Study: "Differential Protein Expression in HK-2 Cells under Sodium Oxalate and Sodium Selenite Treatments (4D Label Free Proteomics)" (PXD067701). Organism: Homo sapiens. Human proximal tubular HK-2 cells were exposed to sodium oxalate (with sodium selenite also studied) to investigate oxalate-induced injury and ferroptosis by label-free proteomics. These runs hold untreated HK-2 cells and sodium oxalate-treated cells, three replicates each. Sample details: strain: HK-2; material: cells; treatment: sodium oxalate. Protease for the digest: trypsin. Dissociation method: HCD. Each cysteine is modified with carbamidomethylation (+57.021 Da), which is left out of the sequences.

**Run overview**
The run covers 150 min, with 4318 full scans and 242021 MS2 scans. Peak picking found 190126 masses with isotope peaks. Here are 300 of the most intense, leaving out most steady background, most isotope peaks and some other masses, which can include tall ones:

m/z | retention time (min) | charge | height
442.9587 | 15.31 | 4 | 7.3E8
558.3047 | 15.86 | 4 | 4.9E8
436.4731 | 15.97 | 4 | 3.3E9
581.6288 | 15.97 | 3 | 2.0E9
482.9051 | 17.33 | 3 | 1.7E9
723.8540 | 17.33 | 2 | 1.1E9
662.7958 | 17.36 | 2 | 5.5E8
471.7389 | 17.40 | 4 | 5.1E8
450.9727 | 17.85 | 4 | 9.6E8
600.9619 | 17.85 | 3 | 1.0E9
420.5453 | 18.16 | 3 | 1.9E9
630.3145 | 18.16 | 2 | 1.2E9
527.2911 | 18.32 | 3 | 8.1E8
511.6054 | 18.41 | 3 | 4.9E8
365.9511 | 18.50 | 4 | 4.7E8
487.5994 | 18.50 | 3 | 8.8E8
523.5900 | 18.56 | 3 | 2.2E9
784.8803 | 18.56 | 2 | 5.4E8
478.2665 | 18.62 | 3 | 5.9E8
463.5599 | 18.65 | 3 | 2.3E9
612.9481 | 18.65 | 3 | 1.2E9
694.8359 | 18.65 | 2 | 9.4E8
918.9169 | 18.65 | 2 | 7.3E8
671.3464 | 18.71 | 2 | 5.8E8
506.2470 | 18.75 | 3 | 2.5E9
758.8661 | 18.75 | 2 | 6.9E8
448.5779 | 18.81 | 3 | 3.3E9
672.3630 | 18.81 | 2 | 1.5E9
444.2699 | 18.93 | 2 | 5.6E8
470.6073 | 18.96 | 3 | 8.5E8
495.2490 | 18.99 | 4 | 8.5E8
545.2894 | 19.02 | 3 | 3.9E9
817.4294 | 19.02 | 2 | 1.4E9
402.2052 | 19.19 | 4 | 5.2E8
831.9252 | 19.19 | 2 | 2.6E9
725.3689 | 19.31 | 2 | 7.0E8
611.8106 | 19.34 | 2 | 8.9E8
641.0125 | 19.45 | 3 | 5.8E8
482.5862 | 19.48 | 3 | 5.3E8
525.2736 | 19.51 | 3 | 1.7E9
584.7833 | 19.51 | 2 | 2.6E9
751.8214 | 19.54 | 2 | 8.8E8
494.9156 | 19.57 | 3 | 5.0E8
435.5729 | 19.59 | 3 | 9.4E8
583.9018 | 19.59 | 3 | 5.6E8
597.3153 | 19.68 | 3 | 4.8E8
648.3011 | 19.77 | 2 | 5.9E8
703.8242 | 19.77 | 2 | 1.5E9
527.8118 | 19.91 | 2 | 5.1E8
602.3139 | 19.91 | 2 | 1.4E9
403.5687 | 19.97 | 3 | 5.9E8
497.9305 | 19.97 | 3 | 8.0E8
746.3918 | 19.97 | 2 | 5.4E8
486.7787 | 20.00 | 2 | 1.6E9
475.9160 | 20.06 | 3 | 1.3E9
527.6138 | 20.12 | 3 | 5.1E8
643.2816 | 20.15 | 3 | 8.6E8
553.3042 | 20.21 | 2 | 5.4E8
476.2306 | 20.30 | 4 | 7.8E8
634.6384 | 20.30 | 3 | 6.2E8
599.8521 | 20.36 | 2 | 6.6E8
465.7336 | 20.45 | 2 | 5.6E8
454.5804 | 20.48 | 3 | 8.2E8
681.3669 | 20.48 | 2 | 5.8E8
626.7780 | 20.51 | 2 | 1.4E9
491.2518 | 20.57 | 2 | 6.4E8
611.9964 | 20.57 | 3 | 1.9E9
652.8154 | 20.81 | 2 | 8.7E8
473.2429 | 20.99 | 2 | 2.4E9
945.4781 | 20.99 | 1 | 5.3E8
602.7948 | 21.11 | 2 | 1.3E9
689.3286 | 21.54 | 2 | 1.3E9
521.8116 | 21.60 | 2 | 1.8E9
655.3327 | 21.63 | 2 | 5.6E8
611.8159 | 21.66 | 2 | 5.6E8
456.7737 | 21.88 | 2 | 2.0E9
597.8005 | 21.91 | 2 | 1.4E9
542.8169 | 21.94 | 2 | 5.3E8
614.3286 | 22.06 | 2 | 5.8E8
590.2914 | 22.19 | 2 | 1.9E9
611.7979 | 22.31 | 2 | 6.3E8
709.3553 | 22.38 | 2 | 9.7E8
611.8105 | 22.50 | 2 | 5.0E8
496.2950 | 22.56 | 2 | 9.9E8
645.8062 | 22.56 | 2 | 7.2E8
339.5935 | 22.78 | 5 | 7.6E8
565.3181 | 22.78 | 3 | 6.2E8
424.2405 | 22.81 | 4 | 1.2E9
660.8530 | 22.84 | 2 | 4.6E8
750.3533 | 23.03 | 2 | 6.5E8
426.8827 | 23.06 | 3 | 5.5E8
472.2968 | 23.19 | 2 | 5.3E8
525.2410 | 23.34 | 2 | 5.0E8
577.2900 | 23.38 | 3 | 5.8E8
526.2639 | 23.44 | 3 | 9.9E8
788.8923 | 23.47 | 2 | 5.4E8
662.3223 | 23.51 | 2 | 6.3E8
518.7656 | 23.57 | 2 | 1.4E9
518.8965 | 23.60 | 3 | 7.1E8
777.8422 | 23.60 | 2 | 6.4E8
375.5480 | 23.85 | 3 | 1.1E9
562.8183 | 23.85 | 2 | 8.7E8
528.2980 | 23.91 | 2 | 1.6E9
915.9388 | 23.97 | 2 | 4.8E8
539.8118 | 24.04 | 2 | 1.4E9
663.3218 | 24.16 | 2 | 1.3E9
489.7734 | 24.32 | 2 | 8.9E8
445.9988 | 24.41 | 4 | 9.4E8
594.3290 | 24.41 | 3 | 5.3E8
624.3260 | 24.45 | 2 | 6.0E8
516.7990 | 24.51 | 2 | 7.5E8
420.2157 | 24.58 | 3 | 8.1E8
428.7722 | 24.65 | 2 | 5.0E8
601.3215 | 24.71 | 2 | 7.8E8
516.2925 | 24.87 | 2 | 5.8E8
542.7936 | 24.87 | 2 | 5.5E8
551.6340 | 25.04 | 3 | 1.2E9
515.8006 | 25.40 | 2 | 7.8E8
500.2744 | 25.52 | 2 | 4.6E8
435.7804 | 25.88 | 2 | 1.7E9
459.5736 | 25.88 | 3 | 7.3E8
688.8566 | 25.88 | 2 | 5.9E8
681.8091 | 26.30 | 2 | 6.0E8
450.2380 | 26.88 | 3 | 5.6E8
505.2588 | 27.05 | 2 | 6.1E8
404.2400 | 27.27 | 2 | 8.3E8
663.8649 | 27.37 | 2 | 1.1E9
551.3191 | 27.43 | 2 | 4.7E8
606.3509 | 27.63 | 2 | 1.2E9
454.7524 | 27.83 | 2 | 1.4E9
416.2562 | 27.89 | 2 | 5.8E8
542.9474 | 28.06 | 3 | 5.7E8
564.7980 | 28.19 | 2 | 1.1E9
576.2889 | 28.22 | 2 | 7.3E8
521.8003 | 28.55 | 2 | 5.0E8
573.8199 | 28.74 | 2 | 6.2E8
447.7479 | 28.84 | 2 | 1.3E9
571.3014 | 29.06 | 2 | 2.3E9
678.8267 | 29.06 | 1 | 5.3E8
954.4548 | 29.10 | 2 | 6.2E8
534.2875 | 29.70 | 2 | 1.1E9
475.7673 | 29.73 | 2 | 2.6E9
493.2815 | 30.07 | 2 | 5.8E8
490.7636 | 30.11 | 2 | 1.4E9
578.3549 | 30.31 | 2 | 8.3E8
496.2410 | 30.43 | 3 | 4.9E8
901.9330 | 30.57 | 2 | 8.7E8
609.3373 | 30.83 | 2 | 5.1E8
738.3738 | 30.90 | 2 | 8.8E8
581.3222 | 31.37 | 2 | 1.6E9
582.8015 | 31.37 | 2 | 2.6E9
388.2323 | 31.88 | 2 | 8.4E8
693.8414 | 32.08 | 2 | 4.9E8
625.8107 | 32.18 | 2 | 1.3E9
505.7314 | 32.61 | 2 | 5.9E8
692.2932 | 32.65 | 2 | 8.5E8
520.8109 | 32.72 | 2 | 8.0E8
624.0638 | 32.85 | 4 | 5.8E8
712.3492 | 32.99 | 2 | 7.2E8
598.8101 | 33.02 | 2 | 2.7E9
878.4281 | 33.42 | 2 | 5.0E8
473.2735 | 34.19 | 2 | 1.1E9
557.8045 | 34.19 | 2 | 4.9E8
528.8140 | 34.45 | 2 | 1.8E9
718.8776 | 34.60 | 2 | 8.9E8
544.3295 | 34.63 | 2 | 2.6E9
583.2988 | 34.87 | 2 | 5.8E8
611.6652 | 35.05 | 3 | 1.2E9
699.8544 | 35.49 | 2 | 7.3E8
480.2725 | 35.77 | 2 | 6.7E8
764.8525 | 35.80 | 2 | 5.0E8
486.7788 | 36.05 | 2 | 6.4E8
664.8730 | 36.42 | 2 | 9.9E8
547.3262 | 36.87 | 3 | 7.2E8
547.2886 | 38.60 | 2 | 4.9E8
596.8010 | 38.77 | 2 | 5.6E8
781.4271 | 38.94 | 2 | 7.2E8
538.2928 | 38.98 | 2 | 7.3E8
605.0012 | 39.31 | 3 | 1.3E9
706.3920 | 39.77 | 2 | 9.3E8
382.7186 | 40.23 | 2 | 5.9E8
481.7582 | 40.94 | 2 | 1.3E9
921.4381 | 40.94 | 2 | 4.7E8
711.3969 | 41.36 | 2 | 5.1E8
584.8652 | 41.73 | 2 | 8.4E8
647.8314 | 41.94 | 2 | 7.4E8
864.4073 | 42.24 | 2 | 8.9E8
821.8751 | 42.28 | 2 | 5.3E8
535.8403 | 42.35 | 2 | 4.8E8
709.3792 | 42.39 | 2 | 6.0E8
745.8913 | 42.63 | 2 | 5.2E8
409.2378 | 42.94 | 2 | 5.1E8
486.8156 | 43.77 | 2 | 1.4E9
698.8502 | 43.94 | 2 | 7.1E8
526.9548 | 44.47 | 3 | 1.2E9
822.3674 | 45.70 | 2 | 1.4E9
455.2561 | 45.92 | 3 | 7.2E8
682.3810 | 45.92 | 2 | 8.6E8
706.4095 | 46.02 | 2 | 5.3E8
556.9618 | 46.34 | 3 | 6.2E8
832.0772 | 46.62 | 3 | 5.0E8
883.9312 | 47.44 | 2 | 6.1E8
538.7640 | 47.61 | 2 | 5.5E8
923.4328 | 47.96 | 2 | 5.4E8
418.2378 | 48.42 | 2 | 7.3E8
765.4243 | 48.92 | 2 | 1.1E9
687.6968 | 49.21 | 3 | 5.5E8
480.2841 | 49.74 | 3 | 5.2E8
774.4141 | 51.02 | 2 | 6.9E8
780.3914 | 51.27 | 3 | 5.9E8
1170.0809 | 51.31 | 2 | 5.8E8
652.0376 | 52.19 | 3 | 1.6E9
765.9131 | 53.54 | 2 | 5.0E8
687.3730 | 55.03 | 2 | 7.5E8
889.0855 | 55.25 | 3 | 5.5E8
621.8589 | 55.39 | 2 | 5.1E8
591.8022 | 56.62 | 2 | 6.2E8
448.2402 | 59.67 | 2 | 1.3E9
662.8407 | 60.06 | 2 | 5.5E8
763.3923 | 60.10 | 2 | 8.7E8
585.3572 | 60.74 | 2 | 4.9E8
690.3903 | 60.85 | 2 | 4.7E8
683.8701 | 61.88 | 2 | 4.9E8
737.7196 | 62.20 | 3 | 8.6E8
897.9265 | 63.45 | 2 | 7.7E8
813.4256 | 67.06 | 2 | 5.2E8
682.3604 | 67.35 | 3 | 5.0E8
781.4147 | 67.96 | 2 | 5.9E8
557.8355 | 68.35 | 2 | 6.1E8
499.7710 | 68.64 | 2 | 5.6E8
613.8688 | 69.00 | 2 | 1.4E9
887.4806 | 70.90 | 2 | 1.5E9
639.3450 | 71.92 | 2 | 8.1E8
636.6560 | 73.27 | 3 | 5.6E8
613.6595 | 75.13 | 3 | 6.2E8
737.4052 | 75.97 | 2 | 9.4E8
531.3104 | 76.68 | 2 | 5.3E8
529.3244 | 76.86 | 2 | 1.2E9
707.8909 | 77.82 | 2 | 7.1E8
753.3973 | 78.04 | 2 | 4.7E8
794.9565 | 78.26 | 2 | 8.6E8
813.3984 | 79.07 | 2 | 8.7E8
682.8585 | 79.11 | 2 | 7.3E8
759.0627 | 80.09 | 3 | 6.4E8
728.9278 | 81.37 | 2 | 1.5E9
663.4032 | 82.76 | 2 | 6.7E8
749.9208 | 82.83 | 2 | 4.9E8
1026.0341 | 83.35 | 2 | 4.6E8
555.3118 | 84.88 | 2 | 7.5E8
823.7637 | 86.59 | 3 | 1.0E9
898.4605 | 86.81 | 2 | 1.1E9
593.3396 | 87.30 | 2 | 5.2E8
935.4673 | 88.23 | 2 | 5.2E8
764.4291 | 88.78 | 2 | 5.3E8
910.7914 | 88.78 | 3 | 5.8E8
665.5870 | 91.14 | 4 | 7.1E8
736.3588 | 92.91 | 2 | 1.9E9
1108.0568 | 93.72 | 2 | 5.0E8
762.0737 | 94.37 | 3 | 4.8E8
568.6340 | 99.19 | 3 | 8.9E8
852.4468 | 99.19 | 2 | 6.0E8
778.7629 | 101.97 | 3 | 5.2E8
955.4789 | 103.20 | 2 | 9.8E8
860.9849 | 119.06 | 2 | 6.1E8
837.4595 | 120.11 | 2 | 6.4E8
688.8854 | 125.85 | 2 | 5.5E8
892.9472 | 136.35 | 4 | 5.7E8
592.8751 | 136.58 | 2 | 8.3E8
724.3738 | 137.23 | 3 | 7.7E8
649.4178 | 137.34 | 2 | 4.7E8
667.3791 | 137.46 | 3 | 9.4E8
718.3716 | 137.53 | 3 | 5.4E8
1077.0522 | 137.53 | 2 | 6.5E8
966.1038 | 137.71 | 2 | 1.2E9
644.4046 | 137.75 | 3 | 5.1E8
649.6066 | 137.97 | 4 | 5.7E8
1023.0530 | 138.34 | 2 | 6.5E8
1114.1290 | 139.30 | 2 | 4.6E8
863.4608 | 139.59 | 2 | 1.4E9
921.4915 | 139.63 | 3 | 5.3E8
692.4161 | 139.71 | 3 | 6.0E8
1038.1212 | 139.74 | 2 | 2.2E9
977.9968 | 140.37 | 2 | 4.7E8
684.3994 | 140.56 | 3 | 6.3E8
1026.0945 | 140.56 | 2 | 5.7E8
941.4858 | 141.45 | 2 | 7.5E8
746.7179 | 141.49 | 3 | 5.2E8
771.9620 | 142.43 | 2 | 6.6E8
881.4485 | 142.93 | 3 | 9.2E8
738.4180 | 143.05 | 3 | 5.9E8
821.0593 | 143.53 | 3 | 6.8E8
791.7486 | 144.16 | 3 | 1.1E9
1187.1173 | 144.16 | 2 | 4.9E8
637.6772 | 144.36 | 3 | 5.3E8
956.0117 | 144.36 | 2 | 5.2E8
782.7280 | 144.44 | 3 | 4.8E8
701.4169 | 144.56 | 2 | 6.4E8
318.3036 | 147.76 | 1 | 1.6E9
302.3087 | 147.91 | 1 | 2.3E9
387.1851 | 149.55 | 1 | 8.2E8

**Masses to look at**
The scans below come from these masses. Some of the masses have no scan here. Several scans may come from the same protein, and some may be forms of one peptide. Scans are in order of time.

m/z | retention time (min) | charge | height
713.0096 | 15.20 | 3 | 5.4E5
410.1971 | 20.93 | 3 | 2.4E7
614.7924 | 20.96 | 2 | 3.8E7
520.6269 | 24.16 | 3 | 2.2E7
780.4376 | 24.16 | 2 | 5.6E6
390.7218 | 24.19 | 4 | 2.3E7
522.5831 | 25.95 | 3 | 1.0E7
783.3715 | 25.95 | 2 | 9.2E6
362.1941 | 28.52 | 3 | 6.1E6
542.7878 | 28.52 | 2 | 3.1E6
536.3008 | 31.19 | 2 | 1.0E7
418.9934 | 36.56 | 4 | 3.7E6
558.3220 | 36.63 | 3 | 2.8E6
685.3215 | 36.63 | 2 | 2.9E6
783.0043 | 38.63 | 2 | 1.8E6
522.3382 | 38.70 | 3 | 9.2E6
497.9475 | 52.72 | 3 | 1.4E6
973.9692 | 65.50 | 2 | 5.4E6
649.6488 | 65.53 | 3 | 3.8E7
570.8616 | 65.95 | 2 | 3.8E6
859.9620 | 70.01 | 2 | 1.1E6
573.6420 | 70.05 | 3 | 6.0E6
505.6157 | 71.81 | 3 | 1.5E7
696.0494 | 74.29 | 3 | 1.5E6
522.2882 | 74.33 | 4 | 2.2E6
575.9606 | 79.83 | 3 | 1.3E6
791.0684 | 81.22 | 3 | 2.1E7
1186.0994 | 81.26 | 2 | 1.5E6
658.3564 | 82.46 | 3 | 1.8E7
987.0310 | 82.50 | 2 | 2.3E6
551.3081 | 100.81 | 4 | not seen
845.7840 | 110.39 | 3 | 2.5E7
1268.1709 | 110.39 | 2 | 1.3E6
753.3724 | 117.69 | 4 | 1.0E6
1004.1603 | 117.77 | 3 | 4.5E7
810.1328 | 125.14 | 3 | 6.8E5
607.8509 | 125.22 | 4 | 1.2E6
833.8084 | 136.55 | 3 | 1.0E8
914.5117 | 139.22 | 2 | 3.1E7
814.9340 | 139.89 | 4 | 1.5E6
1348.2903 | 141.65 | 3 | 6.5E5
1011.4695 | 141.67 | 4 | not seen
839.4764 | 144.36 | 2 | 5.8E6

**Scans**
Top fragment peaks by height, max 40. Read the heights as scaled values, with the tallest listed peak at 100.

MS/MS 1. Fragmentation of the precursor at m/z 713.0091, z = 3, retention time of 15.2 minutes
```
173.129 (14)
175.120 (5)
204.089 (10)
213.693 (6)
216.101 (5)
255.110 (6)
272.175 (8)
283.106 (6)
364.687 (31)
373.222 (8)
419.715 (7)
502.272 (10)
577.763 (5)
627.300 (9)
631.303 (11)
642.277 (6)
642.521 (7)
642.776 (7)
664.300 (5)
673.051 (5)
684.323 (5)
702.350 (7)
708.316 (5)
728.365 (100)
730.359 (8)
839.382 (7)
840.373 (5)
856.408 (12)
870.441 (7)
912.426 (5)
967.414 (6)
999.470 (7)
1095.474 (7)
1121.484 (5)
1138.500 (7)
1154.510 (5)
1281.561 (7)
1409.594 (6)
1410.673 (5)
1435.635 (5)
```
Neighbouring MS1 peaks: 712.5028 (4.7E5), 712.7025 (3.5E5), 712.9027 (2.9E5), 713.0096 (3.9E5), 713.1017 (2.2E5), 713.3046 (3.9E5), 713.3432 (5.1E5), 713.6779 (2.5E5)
Ions assigned:
175.120 y1+
216.101 internal SQ
272.175 y2+
283.106 internal GD(-h2o)GA
364.687 y6++
373.222 y3+
419.715 y7-H2O++
502.272 y4+
631.303 y5+
684.323 b7-H2O+
702.350 b7+
728.365 y6+
839.382 y7-NH3+
856.408 y7+
870.441 b9+
967.414 y19-NH3++
999.470 b10+
1121.484 y11-NH3+
1138.500 y11+
1281.561 b14+
1435.635 y14+
Sequence: VSQGSKDPAEGD(-h2o)GAQPEETPR (confidence 35%); another sequence or form (confidence 65%)

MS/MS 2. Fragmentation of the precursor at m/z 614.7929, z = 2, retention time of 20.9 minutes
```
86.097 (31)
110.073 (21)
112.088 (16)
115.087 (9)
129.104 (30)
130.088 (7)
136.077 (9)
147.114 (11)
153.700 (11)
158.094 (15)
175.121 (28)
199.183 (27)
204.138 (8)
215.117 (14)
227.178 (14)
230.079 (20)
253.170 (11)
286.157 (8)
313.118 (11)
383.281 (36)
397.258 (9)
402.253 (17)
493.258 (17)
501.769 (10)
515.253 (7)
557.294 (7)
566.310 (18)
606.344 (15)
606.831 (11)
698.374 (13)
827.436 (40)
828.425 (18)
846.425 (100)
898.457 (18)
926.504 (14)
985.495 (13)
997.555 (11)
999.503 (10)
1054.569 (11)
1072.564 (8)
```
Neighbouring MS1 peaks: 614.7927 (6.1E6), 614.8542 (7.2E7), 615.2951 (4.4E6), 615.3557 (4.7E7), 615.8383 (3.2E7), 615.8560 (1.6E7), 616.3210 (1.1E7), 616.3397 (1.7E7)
Ions assigned:
86.097 imm. L/I
110.073 imm. H
129.104 y1-H2O+
130.088 y1-NH3+
147.114 y1+
230.079 b2+
313.118 b3-H2O+
397.258 y3+
698.374 y5+
898.457 y7+
999.503 y8+
Sequence: DNTAEWDHLK (confidence 99%)

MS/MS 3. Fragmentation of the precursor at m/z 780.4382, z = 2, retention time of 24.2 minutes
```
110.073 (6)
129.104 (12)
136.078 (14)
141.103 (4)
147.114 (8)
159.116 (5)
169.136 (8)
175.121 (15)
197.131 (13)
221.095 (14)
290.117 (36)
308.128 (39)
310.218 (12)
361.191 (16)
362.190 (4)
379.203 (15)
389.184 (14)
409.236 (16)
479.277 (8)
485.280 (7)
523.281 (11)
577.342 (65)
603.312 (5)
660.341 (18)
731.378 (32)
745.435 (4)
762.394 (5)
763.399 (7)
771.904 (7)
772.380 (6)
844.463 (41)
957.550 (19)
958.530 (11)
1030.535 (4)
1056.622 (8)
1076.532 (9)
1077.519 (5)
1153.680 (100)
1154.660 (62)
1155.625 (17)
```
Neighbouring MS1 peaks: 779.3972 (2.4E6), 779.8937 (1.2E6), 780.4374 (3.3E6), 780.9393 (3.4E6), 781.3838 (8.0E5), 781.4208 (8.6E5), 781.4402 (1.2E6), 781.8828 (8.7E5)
Ions assigned:
110.073 imm. H
136.078 imm. Y
169.136 internal VP-CO
175.121 y1+
197.131 internal VP
221.095 b2+
290.117 b3-H2O+
308.128 b3+
310.218 internal PVL
389.184 b4-H2O+
409.236 y3+
479.277 y8++
523.281 y4+
577.342 y10++
660.341 y5+
731.378 y6+
844.463 y7+
957.550 y8+
1056.622 y9+
1153.680 y10+
Sequence: YGSVPVLLAHNPHR (confidence 99%)

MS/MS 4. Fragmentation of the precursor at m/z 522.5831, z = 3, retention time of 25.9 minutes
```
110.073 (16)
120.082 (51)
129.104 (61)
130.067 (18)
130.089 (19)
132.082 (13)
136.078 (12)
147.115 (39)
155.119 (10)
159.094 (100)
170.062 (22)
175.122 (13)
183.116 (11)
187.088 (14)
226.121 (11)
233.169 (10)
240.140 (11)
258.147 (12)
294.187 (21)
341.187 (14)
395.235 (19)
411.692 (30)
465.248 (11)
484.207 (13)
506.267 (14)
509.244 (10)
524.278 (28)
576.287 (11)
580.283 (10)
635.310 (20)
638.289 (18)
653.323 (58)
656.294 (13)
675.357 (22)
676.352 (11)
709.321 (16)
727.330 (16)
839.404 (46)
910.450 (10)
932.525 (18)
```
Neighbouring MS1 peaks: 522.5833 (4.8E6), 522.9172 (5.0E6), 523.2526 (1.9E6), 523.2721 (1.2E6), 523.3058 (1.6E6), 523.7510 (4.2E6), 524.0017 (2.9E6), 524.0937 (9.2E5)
Ions assigned:
120.082 imm. F
129.104 y1-H2O+
130.089 y1-NH3+
147.115 y1+
159.094 imm. W
226.121 internal PGA
240.140 b2-H2O+
258.147 b2+
294.187 y2+
395.235 y3+
411.692 y6-NH3++
484.207 b4-H2O+
506.267 y4-H2O+
524.278 y4+
635.310 y5-H2O+
638.289 b6-H2O+
653.323 y5+
656.294 b6+
709.321 b7-H2O+
727.330 b7+
839.404 y6+
910.450 y7+
Sequence: EKDEPGAWEETFK (confidence 99%)

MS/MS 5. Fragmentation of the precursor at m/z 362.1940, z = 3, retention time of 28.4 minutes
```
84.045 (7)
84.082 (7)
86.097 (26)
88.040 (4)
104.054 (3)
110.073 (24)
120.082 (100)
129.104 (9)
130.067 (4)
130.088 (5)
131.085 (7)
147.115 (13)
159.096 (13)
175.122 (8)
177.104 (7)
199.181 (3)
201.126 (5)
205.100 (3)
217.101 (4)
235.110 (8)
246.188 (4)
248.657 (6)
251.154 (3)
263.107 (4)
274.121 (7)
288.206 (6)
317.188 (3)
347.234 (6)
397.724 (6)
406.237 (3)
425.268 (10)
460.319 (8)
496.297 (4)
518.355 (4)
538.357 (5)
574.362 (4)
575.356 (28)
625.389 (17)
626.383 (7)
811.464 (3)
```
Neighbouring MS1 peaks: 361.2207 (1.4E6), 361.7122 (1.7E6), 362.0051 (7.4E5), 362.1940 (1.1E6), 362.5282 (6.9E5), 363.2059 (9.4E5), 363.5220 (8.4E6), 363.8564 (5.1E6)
Ions assigned:
86.097 imm. L/I
88.040 imm. D
110.073 imm. H
131.085 a2+
159.096 imm. W
175.122 y1+
288.206 y2+
397.724 y6-NH3++
406.237 y6++
425.268 y3+
538.357 y4+
625.389 y5+
811.464 y6+
Sequence: ASDWSIHLR (confidence 99%)

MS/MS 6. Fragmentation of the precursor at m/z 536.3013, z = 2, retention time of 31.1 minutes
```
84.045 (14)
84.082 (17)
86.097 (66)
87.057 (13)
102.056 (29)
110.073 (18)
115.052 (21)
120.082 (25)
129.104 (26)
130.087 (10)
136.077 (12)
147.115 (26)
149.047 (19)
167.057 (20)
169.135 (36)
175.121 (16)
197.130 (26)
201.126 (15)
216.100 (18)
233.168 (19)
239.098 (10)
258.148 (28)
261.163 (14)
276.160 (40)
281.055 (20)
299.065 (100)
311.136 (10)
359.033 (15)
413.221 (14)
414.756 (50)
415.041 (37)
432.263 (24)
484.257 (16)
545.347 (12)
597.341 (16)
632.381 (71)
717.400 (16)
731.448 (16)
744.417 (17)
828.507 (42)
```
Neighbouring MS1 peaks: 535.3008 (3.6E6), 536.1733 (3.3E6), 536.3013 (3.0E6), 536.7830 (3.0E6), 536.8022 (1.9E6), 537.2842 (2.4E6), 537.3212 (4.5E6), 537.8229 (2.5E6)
Ions assigned:
84.045 imm. E-H2O
86.097 imm. L/I
87.057 a2+
102.056 imm. E
115.052 b2+
175.121 y1+
216.100 a3+
258.148 internal SLG
414.756 y8++
432.263 y4+
545.347 y5+
632.381 y6+
731.448 y7+
828.507 y8+
Sequence: GGEPVSLGSLR (confidence 99%)

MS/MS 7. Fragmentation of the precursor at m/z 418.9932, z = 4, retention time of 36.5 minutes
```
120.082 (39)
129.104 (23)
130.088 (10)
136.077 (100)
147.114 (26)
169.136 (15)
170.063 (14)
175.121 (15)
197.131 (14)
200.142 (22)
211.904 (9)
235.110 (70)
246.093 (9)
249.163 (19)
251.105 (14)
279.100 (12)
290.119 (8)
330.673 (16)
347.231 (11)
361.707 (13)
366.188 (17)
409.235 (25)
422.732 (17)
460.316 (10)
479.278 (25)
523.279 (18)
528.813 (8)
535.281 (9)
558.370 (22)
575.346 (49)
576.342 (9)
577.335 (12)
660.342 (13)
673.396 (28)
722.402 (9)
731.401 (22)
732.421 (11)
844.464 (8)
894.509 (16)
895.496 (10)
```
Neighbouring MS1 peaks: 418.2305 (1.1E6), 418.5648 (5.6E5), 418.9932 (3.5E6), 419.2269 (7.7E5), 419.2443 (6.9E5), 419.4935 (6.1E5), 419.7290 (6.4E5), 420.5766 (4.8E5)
Compared with scan 3, the neutral mass is about 113.08 Da heavier. Shared peaks include scan 3's y1+, y3+, y4+, y5+, y7+, y8++ and y10++.
Ions assigned:
136.077 imm. Y
175.121 y1+
249.163 a2+
330.673 y5++
366.188 y6++
409.235 y3+
422.732 y7++
479.278 y8++
523.279 y4+
528.813 y9++
577.335 y10++
660.342 y5+
844.464 y7+
Sequence: LYGSVPVLLAHNPHR (confidence 99%)

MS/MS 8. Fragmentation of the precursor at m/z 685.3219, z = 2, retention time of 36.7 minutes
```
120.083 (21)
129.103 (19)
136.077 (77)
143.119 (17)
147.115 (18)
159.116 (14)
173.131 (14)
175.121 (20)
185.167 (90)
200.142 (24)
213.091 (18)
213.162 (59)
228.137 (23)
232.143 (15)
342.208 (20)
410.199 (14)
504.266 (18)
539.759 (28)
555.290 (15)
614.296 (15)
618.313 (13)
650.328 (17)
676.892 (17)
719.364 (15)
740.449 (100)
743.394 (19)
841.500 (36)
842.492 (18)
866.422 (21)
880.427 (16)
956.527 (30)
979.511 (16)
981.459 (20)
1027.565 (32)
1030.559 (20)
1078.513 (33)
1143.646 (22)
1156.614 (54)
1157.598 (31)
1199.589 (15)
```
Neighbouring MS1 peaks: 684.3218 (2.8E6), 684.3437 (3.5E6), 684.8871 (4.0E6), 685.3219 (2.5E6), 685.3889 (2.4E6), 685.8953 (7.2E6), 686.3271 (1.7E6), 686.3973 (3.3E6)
Ions assigned:
120.083 imm. F
136.077 imm. Y
175.121 y1+
504.266 y4+
539.759 y9++
618.313 y5+
719.364 y6+
866.422 y7+
981.459 y8+
1078.513 y9+
Sequence: AGYPDFTNPTMR (confidence 99%)

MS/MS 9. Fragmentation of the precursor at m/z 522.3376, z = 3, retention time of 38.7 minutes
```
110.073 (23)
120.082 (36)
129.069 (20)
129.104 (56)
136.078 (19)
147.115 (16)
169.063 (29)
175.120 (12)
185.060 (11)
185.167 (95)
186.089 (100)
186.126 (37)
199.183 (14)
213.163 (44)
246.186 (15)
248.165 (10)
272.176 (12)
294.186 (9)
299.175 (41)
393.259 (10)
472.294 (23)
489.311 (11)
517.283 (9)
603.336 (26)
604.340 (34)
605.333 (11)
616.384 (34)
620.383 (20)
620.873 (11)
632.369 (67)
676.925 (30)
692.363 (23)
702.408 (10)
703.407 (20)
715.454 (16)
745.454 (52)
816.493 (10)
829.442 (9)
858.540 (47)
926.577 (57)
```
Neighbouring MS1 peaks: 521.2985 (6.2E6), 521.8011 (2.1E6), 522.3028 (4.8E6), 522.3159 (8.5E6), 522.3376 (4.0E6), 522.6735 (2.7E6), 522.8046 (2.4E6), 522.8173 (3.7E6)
Ions assigned:
129.104 y1-H2O+
147.115 y1+
185.167 a2+
186.089 internal GAG
213.163 b2+
248.165 y2+
299.175 internal IGAG
489.311 y4+
620.383 y13++
676.925 y14++
926.577 y9+
Sequence: VIIGAGKPAAVVLQTK (confidence 90%)

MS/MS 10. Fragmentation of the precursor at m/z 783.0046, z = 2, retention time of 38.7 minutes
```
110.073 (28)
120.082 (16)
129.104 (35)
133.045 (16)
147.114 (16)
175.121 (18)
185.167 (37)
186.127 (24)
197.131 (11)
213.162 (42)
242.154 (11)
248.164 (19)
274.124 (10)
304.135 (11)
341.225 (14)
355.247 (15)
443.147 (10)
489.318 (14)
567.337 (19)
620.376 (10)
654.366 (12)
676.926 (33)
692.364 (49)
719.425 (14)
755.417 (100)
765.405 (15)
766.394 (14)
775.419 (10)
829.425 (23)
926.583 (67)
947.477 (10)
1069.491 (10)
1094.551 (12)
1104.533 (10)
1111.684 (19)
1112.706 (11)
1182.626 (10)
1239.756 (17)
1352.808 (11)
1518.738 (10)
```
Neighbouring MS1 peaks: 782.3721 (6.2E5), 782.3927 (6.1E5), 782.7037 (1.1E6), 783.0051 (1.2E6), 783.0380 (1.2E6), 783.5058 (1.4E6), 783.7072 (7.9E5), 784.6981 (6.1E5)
Same neutral mass as scan 9, in a different charge state and at about the same time. The peaks in common include that scan's b2+, y1+, y2+, y9+, y13++ and y14++.
Ions assigned:
129.104 y1-H2O+
147.114 y1+
185.167 a2+
213.162 b2+
242.154 internal IGA
248.164 y2+
341.225 internal VLQ
489.318 b11++
620.376 y13++
676.926 y14++
926.583 y9+
1111.684 y11+
1239.756 y13+
Sequence: VIIGAGKPAAVVLQTK (confidence 90%)

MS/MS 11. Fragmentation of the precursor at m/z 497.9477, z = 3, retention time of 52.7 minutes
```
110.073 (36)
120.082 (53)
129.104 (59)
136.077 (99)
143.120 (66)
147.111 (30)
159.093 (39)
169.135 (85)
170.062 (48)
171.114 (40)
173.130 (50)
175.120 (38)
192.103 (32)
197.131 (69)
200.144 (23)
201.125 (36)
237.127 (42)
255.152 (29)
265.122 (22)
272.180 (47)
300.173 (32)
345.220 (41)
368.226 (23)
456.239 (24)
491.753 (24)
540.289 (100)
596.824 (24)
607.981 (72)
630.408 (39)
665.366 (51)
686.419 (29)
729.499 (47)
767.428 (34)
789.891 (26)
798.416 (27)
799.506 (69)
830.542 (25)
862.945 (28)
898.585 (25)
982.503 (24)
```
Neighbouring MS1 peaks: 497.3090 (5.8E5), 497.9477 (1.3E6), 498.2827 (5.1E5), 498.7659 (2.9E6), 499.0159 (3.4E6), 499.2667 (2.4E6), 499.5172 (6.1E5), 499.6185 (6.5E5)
Ions assigned:
110.073 imm. H
159.093 imm. W
175.120 y1+
272.180 a2+
300.173 b2+
491.753 y8++
540.289 y9++
596.824 y10++
767.428 y6+
982.503 y8+
Sequence: WLLPSQHNDIIR (confidence 85%); another sequence or form (confidence 15%)

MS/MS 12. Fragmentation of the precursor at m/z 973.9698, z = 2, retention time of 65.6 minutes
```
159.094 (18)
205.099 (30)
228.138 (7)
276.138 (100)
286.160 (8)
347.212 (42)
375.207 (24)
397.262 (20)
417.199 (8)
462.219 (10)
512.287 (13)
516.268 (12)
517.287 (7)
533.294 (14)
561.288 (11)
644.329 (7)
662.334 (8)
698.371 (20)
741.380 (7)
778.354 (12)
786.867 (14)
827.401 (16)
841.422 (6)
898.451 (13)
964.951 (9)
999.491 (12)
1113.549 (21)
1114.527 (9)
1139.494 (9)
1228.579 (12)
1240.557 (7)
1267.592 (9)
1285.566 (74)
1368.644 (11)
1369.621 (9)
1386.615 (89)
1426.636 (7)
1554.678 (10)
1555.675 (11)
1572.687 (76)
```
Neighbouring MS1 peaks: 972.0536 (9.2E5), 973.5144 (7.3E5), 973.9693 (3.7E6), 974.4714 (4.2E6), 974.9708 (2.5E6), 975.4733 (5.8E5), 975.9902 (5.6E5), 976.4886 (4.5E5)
Relative to scan 2, the neutral mass is about 718.35 Da heavier. Shared peaks include scan 2's y3+, y5+, y7+ and y8+.
Ions assigned:
159.094 imm. W
205.099 b2+
228.138 internal GAV
276.138 b3+
286.160 internal VW
347.212 a4+
375.207 b4+
397.262 y3+
512.287 y4+
533.294 a5+
561.288 b5+
644.329 b6-H2O+
662.334 b6+
698.371 y5+
778.354 y13-NH3++
786.867 y13++
827.401 y6+
898.451 y7+
964.951 precursor-H2O++
999.491 y8+
1113.549 y9+
1228.579 y10+
1267.592 y11-H2O+
1368.644 y12-H2O+
1369.621 y12-NH3+
1386.615 y12+
1555.675 y13-NH3+
Sequence: FGAVWTGDNTAEWDHLK (confidence 99%)

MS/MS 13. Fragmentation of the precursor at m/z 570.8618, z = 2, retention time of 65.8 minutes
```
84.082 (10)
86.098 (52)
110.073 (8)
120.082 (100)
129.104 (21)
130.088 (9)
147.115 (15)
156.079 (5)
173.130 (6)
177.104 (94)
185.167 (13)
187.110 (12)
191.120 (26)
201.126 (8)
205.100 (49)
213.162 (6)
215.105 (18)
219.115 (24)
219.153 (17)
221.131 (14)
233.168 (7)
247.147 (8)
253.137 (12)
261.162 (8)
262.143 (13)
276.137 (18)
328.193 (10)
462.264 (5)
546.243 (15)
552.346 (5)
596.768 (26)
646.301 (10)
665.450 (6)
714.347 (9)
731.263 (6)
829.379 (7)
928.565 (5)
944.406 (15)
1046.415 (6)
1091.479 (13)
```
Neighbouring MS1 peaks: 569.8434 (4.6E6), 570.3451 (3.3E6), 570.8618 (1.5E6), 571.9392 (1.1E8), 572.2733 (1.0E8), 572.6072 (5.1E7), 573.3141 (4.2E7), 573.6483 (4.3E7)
Ions assigned: none made
Sequence: unknown

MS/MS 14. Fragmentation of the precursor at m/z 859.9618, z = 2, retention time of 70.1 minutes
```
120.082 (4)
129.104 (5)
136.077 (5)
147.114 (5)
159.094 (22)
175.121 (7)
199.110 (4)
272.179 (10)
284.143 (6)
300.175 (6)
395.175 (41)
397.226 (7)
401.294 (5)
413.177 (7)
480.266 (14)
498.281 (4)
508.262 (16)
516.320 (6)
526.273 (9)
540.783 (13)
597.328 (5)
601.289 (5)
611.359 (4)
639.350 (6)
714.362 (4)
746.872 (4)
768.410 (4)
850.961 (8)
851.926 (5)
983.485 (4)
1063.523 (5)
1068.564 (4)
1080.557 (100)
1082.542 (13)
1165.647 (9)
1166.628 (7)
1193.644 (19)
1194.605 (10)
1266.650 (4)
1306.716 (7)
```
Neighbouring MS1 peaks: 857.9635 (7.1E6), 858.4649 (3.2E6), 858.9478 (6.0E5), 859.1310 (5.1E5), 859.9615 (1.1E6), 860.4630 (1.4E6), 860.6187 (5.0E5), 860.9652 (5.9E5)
Ions assigned:
159.094 imm. W
175.121 y1+
199.110 a2+
272.179 internal WL-CO
284.143 internal PW
300.175 internal WL
395.175 b3-H2O+
397.226 internal PWL
401.294 y3+
498.281 a4+
508.262 b4-H2O+
516.320 y4+
526.273 b4+
540.783 y9++
597.328 y10++
611.359 a5+
639.350 b5+
768.410 y6+
850.961 precursor-H2O++
1063.523 y9-NH3+
1080.557 y9+
1193.644 y10+
1306.716 y11+
Sequence: EPWLLPSQHN(deam)DIIR (confidence 98%)

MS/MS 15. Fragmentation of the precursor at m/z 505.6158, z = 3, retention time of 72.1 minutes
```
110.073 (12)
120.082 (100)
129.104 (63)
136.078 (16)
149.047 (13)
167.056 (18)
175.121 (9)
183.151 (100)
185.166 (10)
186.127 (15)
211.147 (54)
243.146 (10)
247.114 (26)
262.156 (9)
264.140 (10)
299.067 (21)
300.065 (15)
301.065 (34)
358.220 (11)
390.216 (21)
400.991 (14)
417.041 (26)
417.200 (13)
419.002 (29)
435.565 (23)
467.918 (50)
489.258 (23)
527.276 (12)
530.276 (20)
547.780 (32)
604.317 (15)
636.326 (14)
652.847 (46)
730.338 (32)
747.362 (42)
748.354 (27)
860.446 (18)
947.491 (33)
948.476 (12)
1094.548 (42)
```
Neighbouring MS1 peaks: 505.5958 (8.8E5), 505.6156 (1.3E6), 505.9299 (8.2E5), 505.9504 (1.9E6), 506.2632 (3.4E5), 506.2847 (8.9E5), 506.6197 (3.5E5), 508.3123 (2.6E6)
Ions assigned:
110.073 imm. H
120.082 imm. F
136.078 imm. Y
175.121 y1+
183.151 a2+
211.147 b2+
262.156 y2+
264.140 y4++
358.220 internal PLF
390.216 y3+
435.565 y11+++
467.918 y12+++
527.276 y4+
547.780 y9++
604.317 y10++
652.847 y11++
730.338 y6-NH3+
747.362 y6+
860.446 y7+
947.491 y8+
1094.548 y9+
Sequence: LPPLFSLGYHQSR (confidence 99%)

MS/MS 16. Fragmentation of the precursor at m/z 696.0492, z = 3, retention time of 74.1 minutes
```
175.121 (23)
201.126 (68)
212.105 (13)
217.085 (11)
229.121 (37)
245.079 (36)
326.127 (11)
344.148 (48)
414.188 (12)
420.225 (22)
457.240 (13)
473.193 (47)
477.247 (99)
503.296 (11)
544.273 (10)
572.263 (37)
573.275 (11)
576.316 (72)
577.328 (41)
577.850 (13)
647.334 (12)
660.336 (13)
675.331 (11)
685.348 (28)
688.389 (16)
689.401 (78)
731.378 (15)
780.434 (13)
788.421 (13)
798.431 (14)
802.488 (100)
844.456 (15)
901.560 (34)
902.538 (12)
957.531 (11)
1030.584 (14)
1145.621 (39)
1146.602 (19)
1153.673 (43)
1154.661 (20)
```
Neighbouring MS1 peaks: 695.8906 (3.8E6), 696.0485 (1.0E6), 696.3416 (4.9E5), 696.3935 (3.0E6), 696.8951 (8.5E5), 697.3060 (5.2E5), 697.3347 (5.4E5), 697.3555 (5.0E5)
Against scan 7, this peptide measures about 413.18 Da heavier. Recurring here: scan 7's y1+, y5+, y7+ and y10++.
Ions assigned:
175.121 y1+
212.105 b2+
414.188 b4+
577.328 y10++
660.336 y5+
731.378 y6+
780.434 y14++
844.456 y7+
957.531 y8+
1153.673 y10+
Sequence: NPMALYGSVPVLLAHNPHR (confidence 99%)

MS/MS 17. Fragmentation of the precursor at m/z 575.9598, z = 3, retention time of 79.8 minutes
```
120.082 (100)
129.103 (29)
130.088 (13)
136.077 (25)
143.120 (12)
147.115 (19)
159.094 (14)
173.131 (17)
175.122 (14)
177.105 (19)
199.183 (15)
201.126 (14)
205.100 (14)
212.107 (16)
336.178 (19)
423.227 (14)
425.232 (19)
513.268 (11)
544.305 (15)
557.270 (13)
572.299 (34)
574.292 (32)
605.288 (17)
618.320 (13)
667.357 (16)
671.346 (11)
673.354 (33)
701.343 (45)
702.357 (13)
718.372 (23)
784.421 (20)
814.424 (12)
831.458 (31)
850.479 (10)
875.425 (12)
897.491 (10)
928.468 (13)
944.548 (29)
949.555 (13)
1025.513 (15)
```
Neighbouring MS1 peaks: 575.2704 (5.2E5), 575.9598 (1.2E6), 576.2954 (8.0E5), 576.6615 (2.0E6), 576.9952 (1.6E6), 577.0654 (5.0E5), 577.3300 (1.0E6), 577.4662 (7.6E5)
Ions assigned:
120.082 imm. F
129.103 y1-H2O+
130.088 y1-NH3+
147.115 y1+
212.107 internal PGG
423.227 y3+
425.232 b5+
513.268 y8++
544.305 a6+
572.299 b6+
667.357 y5+
701.343 b7+
814.424 y6+
928.468 y7+
1025.513 y8+
Sequence: RPGGGFEPNFMLFEK (confidence 99%)

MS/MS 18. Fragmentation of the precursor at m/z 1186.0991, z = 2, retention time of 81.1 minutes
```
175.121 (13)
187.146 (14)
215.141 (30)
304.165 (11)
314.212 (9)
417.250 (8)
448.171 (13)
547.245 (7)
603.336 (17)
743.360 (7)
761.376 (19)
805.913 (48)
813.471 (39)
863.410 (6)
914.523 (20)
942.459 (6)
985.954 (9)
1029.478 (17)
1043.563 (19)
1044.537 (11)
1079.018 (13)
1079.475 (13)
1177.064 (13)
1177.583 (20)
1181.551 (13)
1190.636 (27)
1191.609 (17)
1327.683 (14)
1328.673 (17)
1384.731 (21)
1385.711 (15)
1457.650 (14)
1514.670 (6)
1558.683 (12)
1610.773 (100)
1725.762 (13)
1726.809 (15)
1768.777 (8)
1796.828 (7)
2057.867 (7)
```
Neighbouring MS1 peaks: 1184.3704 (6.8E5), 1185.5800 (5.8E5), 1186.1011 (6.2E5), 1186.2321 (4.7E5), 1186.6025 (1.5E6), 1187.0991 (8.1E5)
Ions assigned:
175.121 y1+
187.146 a2+
215.141 b2+
304.165 y2+
314.212 b3+
417.250 y3+
603.336 y4+
743.360 b8-H2O+
761.376 b8+
805.913 y13++
813.471 y6+
863.410 y14++
914.523 y7+
942.459 y16++
985.954 y17++
1029.478 y18++
1043.563 y8+
1079.018 y19++
1177.064 precursor-H2O++
1177.583 precursor-NH3++
1181.551 b12+
1190.636 y9+
1327.683 y10+
1384.731 y11+
1457.650 b14+
1558.683 b15+
1610.773 y13+
1796.828 y15+
Sequence: TLVSSSADPEGHFETPIWIER (confidence 99%)

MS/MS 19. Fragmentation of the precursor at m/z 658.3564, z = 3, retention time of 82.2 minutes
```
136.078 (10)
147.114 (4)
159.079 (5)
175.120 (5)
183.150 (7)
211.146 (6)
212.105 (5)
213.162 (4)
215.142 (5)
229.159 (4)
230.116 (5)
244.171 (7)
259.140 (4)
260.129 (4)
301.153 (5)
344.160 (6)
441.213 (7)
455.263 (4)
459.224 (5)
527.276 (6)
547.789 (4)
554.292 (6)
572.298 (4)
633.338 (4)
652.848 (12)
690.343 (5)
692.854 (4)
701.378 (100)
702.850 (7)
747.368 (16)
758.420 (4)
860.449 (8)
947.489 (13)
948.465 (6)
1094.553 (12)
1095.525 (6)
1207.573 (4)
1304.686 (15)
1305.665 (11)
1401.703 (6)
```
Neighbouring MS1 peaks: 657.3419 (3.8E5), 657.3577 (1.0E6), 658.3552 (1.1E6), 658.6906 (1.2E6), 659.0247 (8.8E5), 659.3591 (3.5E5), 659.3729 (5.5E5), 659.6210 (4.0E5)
Against scan 15, the neutral mass is about 458.22 Da heavier. The peaks in common include that scan's y1+, y4+, y6+, y7+, y8+, y9+, y9++ and y11++.
Ions assigned:
136.078 imm. Y
159.079 b2+
175.120 y1+
183.150 internal LP-CO
211.146 internal LP
212.105 internal TQ-H2O
230.116 internal TQ
260.129 b3+
301.153 internal TQA
441.213 b5-H2O+
459.224 b5+
527.276 y4+
547.789 y9++
554.292 b6-H2O+
572.298 b6+
652.848 y11++
690.343 y5+
692.854 y12-NH3++
701.378 y12++
747.368 y6+
860.449 y7+
947.489 y8+
1094.553 y9+
1304.686 y11+
Sequence: TGTQALPPLFSLGYHQSR (confidence 99%)

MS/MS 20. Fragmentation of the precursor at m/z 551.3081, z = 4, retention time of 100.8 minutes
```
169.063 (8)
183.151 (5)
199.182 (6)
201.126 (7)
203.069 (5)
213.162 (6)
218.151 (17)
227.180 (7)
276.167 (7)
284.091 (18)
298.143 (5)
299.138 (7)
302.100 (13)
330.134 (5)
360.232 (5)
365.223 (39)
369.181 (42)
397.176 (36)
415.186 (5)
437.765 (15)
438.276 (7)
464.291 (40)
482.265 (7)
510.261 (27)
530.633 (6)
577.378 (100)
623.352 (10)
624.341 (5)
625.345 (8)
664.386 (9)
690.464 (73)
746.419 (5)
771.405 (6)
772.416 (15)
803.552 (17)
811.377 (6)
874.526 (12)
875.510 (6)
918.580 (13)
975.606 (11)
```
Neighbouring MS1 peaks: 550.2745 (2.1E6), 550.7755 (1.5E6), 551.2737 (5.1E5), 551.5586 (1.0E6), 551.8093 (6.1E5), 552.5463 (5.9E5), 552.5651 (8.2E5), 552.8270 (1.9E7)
Ions assigned: none made
Sequence: no peptide assigned

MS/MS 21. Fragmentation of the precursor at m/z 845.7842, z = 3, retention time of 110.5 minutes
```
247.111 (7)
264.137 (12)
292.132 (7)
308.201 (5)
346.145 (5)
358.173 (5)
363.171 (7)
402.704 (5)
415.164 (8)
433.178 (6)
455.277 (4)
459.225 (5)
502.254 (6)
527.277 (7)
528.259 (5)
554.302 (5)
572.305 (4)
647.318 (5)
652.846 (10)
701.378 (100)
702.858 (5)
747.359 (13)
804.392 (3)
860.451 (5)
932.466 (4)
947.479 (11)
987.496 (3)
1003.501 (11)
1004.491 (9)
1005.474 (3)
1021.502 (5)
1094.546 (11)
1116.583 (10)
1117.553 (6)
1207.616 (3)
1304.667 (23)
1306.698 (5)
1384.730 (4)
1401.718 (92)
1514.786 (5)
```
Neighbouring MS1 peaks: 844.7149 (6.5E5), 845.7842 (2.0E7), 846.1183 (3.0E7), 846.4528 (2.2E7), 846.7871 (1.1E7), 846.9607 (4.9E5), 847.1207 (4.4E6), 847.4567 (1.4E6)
Relative to scan 19, the neutral mass is about 562.28 Da heavier. Recurring here: scan 19's y4+, y6+, y7+, y8+, y9+, y11+, y11++ and y12++. Shifted by that mass: that scan's b5+ to 1021.502 (b10+ here).
Ions assigned:
264.137 y4++
292.132 b2+
308.201 internal LPP
346.145 b3-NH3+
358.173 internal GTQA
363.171 b3+
433.178 b4-NH3+
527.277 y4+
647.318 b6-NH3+
652.846 y11++
701.378 y12++
747.359 y6+
804.392 b8-H2O+
860.451 y7+
932.466 b9-H2O+
947.479 y8+
1003.501 b10-H2O+
1004.491 b10-NH3+
1021.502 b10+
1094.546 y9+
1116.583 b11-H2O+
1117.553 b11-NH3+
1207.616 y10+
1304.667 y11+
1384.730 y12-NH3+
1401.718 y12+
1514.786 y13+
Sequence: QYASLTGTQALPPLFSLGYHQSR (confidence 99%)

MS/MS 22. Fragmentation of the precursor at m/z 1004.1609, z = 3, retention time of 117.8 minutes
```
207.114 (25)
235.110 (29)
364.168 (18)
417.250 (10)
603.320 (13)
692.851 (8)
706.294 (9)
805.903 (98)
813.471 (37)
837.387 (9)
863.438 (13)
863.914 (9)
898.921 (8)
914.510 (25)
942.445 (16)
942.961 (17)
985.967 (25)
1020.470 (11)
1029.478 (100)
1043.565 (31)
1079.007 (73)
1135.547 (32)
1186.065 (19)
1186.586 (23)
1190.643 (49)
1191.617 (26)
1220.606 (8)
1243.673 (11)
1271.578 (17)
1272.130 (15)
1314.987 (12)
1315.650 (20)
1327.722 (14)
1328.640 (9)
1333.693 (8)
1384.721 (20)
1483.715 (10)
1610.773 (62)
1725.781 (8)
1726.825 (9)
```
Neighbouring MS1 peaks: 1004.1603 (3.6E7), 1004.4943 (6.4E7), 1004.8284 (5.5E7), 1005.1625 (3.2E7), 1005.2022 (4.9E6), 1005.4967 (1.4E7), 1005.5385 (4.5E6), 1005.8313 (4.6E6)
Against scan 18, the neutral mass is about 639.28 Da heavier. Recurring here: scan 18's y9+, y11+, y13+, y13++, y16++, y17++, y18++ and y19++.
Ions assigned:
207.114 a2+
235.110 b2+
364.168 b3-H2O+
417.250 y3+
603.320 y4+
692.851 y11++
805.903 y13++
813.471 y6+
837.387 b8-NH3+
898.921 y15++
914.510 y7+
942.445 y16++
985.967 y17++
1020.470 y18-H2O++
1029.478 y18++
1043.565 y8+
1079.007 y19++
1135.547 y20++
1186.065 y21++
1190.643 y9+
1384.721 y11+
1610.773 y13+
Sequence: FSFSGNTLVSSSADPEGHFETPIWIER (confidence 99%)

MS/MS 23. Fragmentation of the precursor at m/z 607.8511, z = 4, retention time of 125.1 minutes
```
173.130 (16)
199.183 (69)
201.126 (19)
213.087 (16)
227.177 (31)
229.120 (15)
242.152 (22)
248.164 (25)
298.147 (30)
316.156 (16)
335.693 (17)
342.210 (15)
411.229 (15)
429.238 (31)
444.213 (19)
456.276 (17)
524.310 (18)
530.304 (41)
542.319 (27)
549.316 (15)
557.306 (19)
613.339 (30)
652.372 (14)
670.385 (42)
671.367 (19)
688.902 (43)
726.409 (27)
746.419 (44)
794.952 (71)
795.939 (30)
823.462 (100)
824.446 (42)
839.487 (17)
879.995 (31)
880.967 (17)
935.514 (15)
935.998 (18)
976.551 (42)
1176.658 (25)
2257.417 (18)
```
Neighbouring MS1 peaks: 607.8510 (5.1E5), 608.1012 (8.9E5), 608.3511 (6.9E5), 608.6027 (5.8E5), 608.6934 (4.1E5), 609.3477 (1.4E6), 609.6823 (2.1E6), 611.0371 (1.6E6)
Ions assigned:
173.130 internal SL-CO
199.183 a2+
201.126 internal SL
213.087 internal PD
227.177 b2+
229.120 internal LD
242.152 internal LQ
248.164 y2+
342.210 b3+
411.229 b4-H2O+
429.238 b4+
444.213 internal DSLQ
524.310 b5-H2O+
530.304 y14+++
542.319 b5+
549.316 y15+++
613.339 y5+
652.372 b6-H2O+
670.385 b6+
688.902 y12++
726.409 y6+
746.419 y13++
794.952 y14++
823.462 y15++
839.487 y7+
879.995 y16++
935.514 y17-NH3++
976.551 y8+
1176.658 y10+
Sequence: LLDSLQLGPDSLTVHLIHEVTK (confidence 99%)

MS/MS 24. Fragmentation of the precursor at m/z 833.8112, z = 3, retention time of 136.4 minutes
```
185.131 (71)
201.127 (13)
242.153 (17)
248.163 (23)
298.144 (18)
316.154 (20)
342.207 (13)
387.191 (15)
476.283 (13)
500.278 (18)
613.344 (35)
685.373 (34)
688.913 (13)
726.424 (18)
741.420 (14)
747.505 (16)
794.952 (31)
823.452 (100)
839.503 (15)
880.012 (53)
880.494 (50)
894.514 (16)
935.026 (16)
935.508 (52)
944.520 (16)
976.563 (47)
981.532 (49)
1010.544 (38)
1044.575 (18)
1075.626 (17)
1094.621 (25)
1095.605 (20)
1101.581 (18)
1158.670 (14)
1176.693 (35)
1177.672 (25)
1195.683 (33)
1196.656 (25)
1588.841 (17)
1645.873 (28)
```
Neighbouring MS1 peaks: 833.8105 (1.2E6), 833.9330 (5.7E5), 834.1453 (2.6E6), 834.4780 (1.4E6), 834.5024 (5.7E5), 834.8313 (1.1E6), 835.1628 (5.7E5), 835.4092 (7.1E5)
Compared with scan 23, this peptide measures about 71.04 Da heavier. Recurring here: scan 23's y2+, y6+, y7+, y8+, y12++, y14++, y15++ and y16++. Moved by the same mass: that scan's b4+ to 500.278 (b5+ here), b5+ to 613.344 (b6+ here), b6+ to 741.420 (b7+ here).
Ions assigned:
185.131 b2+
242.153 internal LQ
248.163 y2+
298.144 internal LDS-H2O
316.154 internal LDS
476.283 y4+
500.278 b5+
613.344 b6+
688.913 y12++
726.424 y6+
741.420 b7+
794.952 y14++
823.452 y15++
839.503 y7+
880.012 y16++
894.514 b9-NH3+
935.026 b18-H2O++
935.508 b18-NH3++
976.563 y8+
1075.626 y9+
1101.581 y20++
1158.670 y10-H2O+
1176.693 y10+
1588.841 y14+
1645.873 y15+
Sequence: ALLDSLQLGPDSLTVHLIHEVTK (confidence 99%)

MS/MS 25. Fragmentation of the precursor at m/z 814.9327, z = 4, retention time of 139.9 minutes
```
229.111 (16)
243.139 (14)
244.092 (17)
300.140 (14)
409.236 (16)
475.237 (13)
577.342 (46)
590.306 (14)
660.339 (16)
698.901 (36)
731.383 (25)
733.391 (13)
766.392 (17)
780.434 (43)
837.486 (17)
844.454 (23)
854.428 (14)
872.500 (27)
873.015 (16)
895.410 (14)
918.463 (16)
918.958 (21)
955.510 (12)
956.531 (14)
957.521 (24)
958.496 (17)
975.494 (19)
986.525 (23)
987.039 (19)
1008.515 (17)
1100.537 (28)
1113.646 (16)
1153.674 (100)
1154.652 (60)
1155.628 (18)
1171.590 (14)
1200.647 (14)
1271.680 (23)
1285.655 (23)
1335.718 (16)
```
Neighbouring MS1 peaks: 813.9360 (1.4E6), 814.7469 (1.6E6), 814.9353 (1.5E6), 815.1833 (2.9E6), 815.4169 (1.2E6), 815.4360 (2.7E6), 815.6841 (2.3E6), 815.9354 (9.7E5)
Against scan 16, the neutral mass is about 1170.58 Da heavier. The peaks in common include that scan's y5+, y6+, y7+, y8+, y10+, y10++ and y14++.
Ions assigned:
243.139 internal EL
300.140 internal PMA
409.236 y3+
577.342 y10++
660.339 y5+
698.901 y13++
731.383 y6+
766.392 b6+
780.434 y14++
844.454 y7+
872.500 y16++
895.410 b7+
957.521 y8+
986.525 y18++
1008.515 b8+
1153.674 y10+
1171.590 b9+
Sequence: LDVFQYELYNPMALYGSVPVLLAHNPHR (confidence 99%)

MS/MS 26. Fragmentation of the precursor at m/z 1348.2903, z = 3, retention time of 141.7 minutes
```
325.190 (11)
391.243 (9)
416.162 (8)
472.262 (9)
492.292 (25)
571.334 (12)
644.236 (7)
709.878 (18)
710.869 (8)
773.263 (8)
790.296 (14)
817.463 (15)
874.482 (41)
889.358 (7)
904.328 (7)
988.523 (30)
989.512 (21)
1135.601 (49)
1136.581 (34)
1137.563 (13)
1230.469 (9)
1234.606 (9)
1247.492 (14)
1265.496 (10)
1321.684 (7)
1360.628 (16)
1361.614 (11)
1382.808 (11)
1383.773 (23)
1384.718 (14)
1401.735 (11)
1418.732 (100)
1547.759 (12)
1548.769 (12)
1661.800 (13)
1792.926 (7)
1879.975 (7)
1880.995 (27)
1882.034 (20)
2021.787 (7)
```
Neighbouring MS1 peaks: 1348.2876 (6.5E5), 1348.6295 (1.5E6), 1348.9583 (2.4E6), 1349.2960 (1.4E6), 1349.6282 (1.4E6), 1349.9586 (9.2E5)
Ions assigned:
325.190 internal PNL
391.243 y3+
416.162 internal WND
472.262 internal PNLF
492.292 y4+
571.334 internal PNLFV
644.236 b5+
709.878 y13++
817.463 y7+
874.482 y8+
904.328 b7-NH3+
988.523 y9+
1135.601 y10+
1247.492 b11-H2O+
1265.496 b11+
1321.684 y12+
1401.735 y13-NH3+
1418.732 y13+
1547.759 y14+
1548.769 y14+ iso1
1661.800 y15+
Sequence: MFSYDNYEGSAPNLFVWNDMNEPSVFNGPEVTMLK (confidence 90%)

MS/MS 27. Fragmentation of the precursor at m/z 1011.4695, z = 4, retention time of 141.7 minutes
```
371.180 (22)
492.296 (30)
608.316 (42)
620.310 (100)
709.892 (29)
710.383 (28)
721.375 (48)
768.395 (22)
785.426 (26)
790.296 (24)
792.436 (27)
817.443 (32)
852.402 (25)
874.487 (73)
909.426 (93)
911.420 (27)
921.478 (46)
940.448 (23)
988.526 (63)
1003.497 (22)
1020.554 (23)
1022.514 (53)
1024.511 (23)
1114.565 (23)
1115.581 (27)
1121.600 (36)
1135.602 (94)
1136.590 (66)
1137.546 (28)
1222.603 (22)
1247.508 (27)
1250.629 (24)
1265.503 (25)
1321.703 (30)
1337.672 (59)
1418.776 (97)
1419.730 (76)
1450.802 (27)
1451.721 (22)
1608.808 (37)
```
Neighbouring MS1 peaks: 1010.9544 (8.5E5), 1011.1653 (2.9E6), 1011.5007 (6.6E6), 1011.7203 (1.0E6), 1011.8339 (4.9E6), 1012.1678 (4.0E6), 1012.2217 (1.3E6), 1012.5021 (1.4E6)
The same neutral mass as scan 26, at another charge and at about the same time. Shared peaks include scan 26's b11+, y4+, y8+, y9+, y10+, y12+ and y13++.
Ions assigned:
492.296 y4+
709.892 y13++
874.487 y8+
988.526 y9+
1135.602 y10+
1247.508 b11-H2O+
1265.503 b11+
1321.703 y12+
1418.776 y13+
Sequence: MFSYDNYEGSAPNLFVWNDMNEPSVFNGPEVTMLK (confidence 60%); another sequence or form (confidence 40%)

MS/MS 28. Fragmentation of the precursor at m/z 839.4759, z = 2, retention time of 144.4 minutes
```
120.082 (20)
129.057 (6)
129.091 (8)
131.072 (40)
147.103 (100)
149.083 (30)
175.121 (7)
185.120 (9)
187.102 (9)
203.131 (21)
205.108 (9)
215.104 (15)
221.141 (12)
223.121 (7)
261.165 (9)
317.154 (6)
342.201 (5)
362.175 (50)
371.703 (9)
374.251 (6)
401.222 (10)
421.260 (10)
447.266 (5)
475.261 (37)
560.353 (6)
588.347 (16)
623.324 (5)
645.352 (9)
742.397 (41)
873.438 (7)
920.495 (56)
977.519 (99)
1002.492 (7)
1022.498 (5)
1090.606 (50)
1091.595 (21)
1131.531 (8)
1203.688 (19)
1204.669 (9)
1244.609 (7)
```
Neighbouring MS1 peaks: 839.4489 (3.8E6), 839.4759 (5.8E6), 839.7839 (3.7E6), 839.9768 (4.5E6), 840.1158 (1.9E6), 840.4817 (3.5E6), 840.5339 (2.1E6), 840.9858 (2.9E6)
Ions assigned:
120.082 imm. F
175.121 y1+
215.104 b2+
261.165 internal FL
362.175 b3+
374.251 internal FLL
421.260 y3+
447.266 a4+
475.261 b4+
560.353 a5+
588.347 b5+
623.324 y5+
920.495 y8+
977.519 y9+
1090.606 y10+
1203.688 y11+
Sequence: DVFLLLGPSISDVFR (confidence 99%)

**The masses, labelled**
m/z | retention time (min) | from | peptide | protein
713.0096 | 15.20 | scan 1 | VSQGSKDPAEGD(-h2o)GAQPEETPR (only a guess) | GANAB, if the peptide is right
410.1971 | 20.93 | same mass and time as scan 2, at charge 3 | DNTAEWDHLK | GANAB
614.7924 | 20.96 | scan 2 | DNTAEWDHLK | GANAB
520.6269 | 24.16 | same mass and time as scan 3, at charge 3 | YGSVPVLLAHNPHR | GANAB
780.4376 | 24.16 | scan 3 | YGSVPVLLAHNPHR | GANAB
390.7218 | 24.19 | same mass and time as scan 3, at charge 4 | YGSVPVLLAHNPHR | GANAB
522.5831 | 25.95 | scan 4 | EKDEPGAWEETFK | GANAB
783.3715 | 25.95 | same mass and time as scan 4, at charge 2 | EKDEPGAWEETFK | GANAB
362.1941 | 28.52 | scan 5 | ASDWSIHLR | GANAB
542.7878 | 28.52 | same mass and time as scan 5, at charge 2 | ASDWSIHLR | GANAB
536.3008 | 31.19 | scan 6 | GGEPVSLGSLR | GPX1
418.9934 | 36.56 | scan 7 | LYGSVPVLLAHNPHR | GANAB
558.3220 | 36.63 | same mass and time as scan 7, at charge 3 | LYGSVPVLLAHNPHR | GANAB
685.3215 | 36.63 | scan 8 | AGYPDFTNPTMR | GANAB
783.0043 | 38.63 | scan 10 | VIIGAGKPAAVVLQTK | GANAB
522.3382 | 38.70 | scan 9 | VIIGAGKPAAVVLQTK | GANAB
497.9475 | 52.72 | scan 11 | WLLPSQHNDIIR | GANAB
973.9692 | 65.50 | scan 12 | FGAVWTGDNTAEWDHLK | GANAB
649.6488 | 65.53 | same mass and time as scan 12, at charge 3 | FGAVWTGDNTAEWDHLK | GANAB
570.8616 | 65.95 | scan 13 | not assigned | -
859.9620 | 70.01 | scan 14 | EPWLLPSQHN(deam)DIIR | GANAB
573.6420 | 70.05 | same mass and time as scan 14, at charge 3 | EPWLLPSQHN(deam)DIIR | GANAB
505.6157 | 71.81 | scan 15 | LPPLFSLGYHQSR | GANAB
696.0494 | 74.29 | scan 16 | NPMALYGSVPVLLAHNPHR | GANAB
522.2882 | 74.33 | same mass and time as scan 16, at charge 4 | NPMALYGSVPVLLAHNPHR | GANAB
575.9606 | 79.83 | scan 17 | RPGGGFEPNFMLFEK | GPX1
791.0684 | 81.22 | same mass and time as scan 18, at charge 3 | TLVSSSADPEGHFETPIWIER | GANAB
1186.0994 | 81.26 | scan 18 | TLVSSSADPEGHFETPIWIER | GANAB
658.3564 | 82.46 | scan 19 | TGTQALPPLFSLGYHQSR | GANAB
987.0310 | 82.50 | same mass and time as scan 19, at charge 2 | TGTQALPPLFSLGYHQSR | GANAB
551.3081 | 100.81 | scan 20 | not assigned | -
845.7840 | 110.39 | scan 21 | QYASLTGTQALPPLFSLGYHQSR | GANAB
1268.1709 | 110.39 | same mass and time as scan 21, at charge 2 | QYASLTGTQALPPLFSLGYHQSR | GANAB
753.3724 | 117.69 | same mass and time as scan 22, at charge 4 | FSFSGNTLVSSSADPEGHFETPIWIER | GANAB
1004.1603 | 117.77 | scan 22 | FSFSGNTLVSSSADPEGHFETPIWIER | GANAB
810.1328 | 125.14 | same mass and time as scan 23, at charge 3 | LLDSLQLGPDSLTVHLIHEVTK | GANAB
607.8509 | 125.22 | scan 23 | LLDSLQLGPDSLTVHLIHEVTK | GANAB
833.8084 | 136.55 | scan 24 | ALLDSLQLGPDSLTVHLIHEVTK | GANAB
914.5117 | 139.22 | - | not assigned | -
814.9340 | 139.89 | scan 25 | LDVFQYELYNPMALYGSVPVLLAHNPHR | GANAB
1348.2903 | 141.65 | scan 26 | MFSYDNYEGSAPNLFVWNDMNEPSVFNGPEVTMLK | GANAB
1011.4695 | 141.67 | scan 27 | MFSYDNYEGSAPNLFVWNDMNEPSVFNGPEVTMLK (uncertain) | GANAB, if the peptide is right
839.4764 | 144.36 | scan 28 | DVFLLLGPSISDVFR | GANAB

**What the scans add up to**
- Scans 2, 3, 4, 5, 7, 8, 9, 10, 11, 12, 14, 15, 16, 18, 19, 21, 22, 23, 24, 25, 26 and 28: 21 peptides of Neutral alpha-glucosidase AB (GANAB, Q14697). These scans cover residues 62-84, 219-231, 282-309, 363-400, 507-518, 524-558, 611-627, 685-698, 865-891, 893-908 and 936-944 of its 944 residues. Scans 1 and 27 may belong here too.
- Scans 6 and 17: 2 peptides of Glutathione peroxidase 1 (GPX1, P07203). These scans cover residues 26-36 and 100-114 of its 203 residues.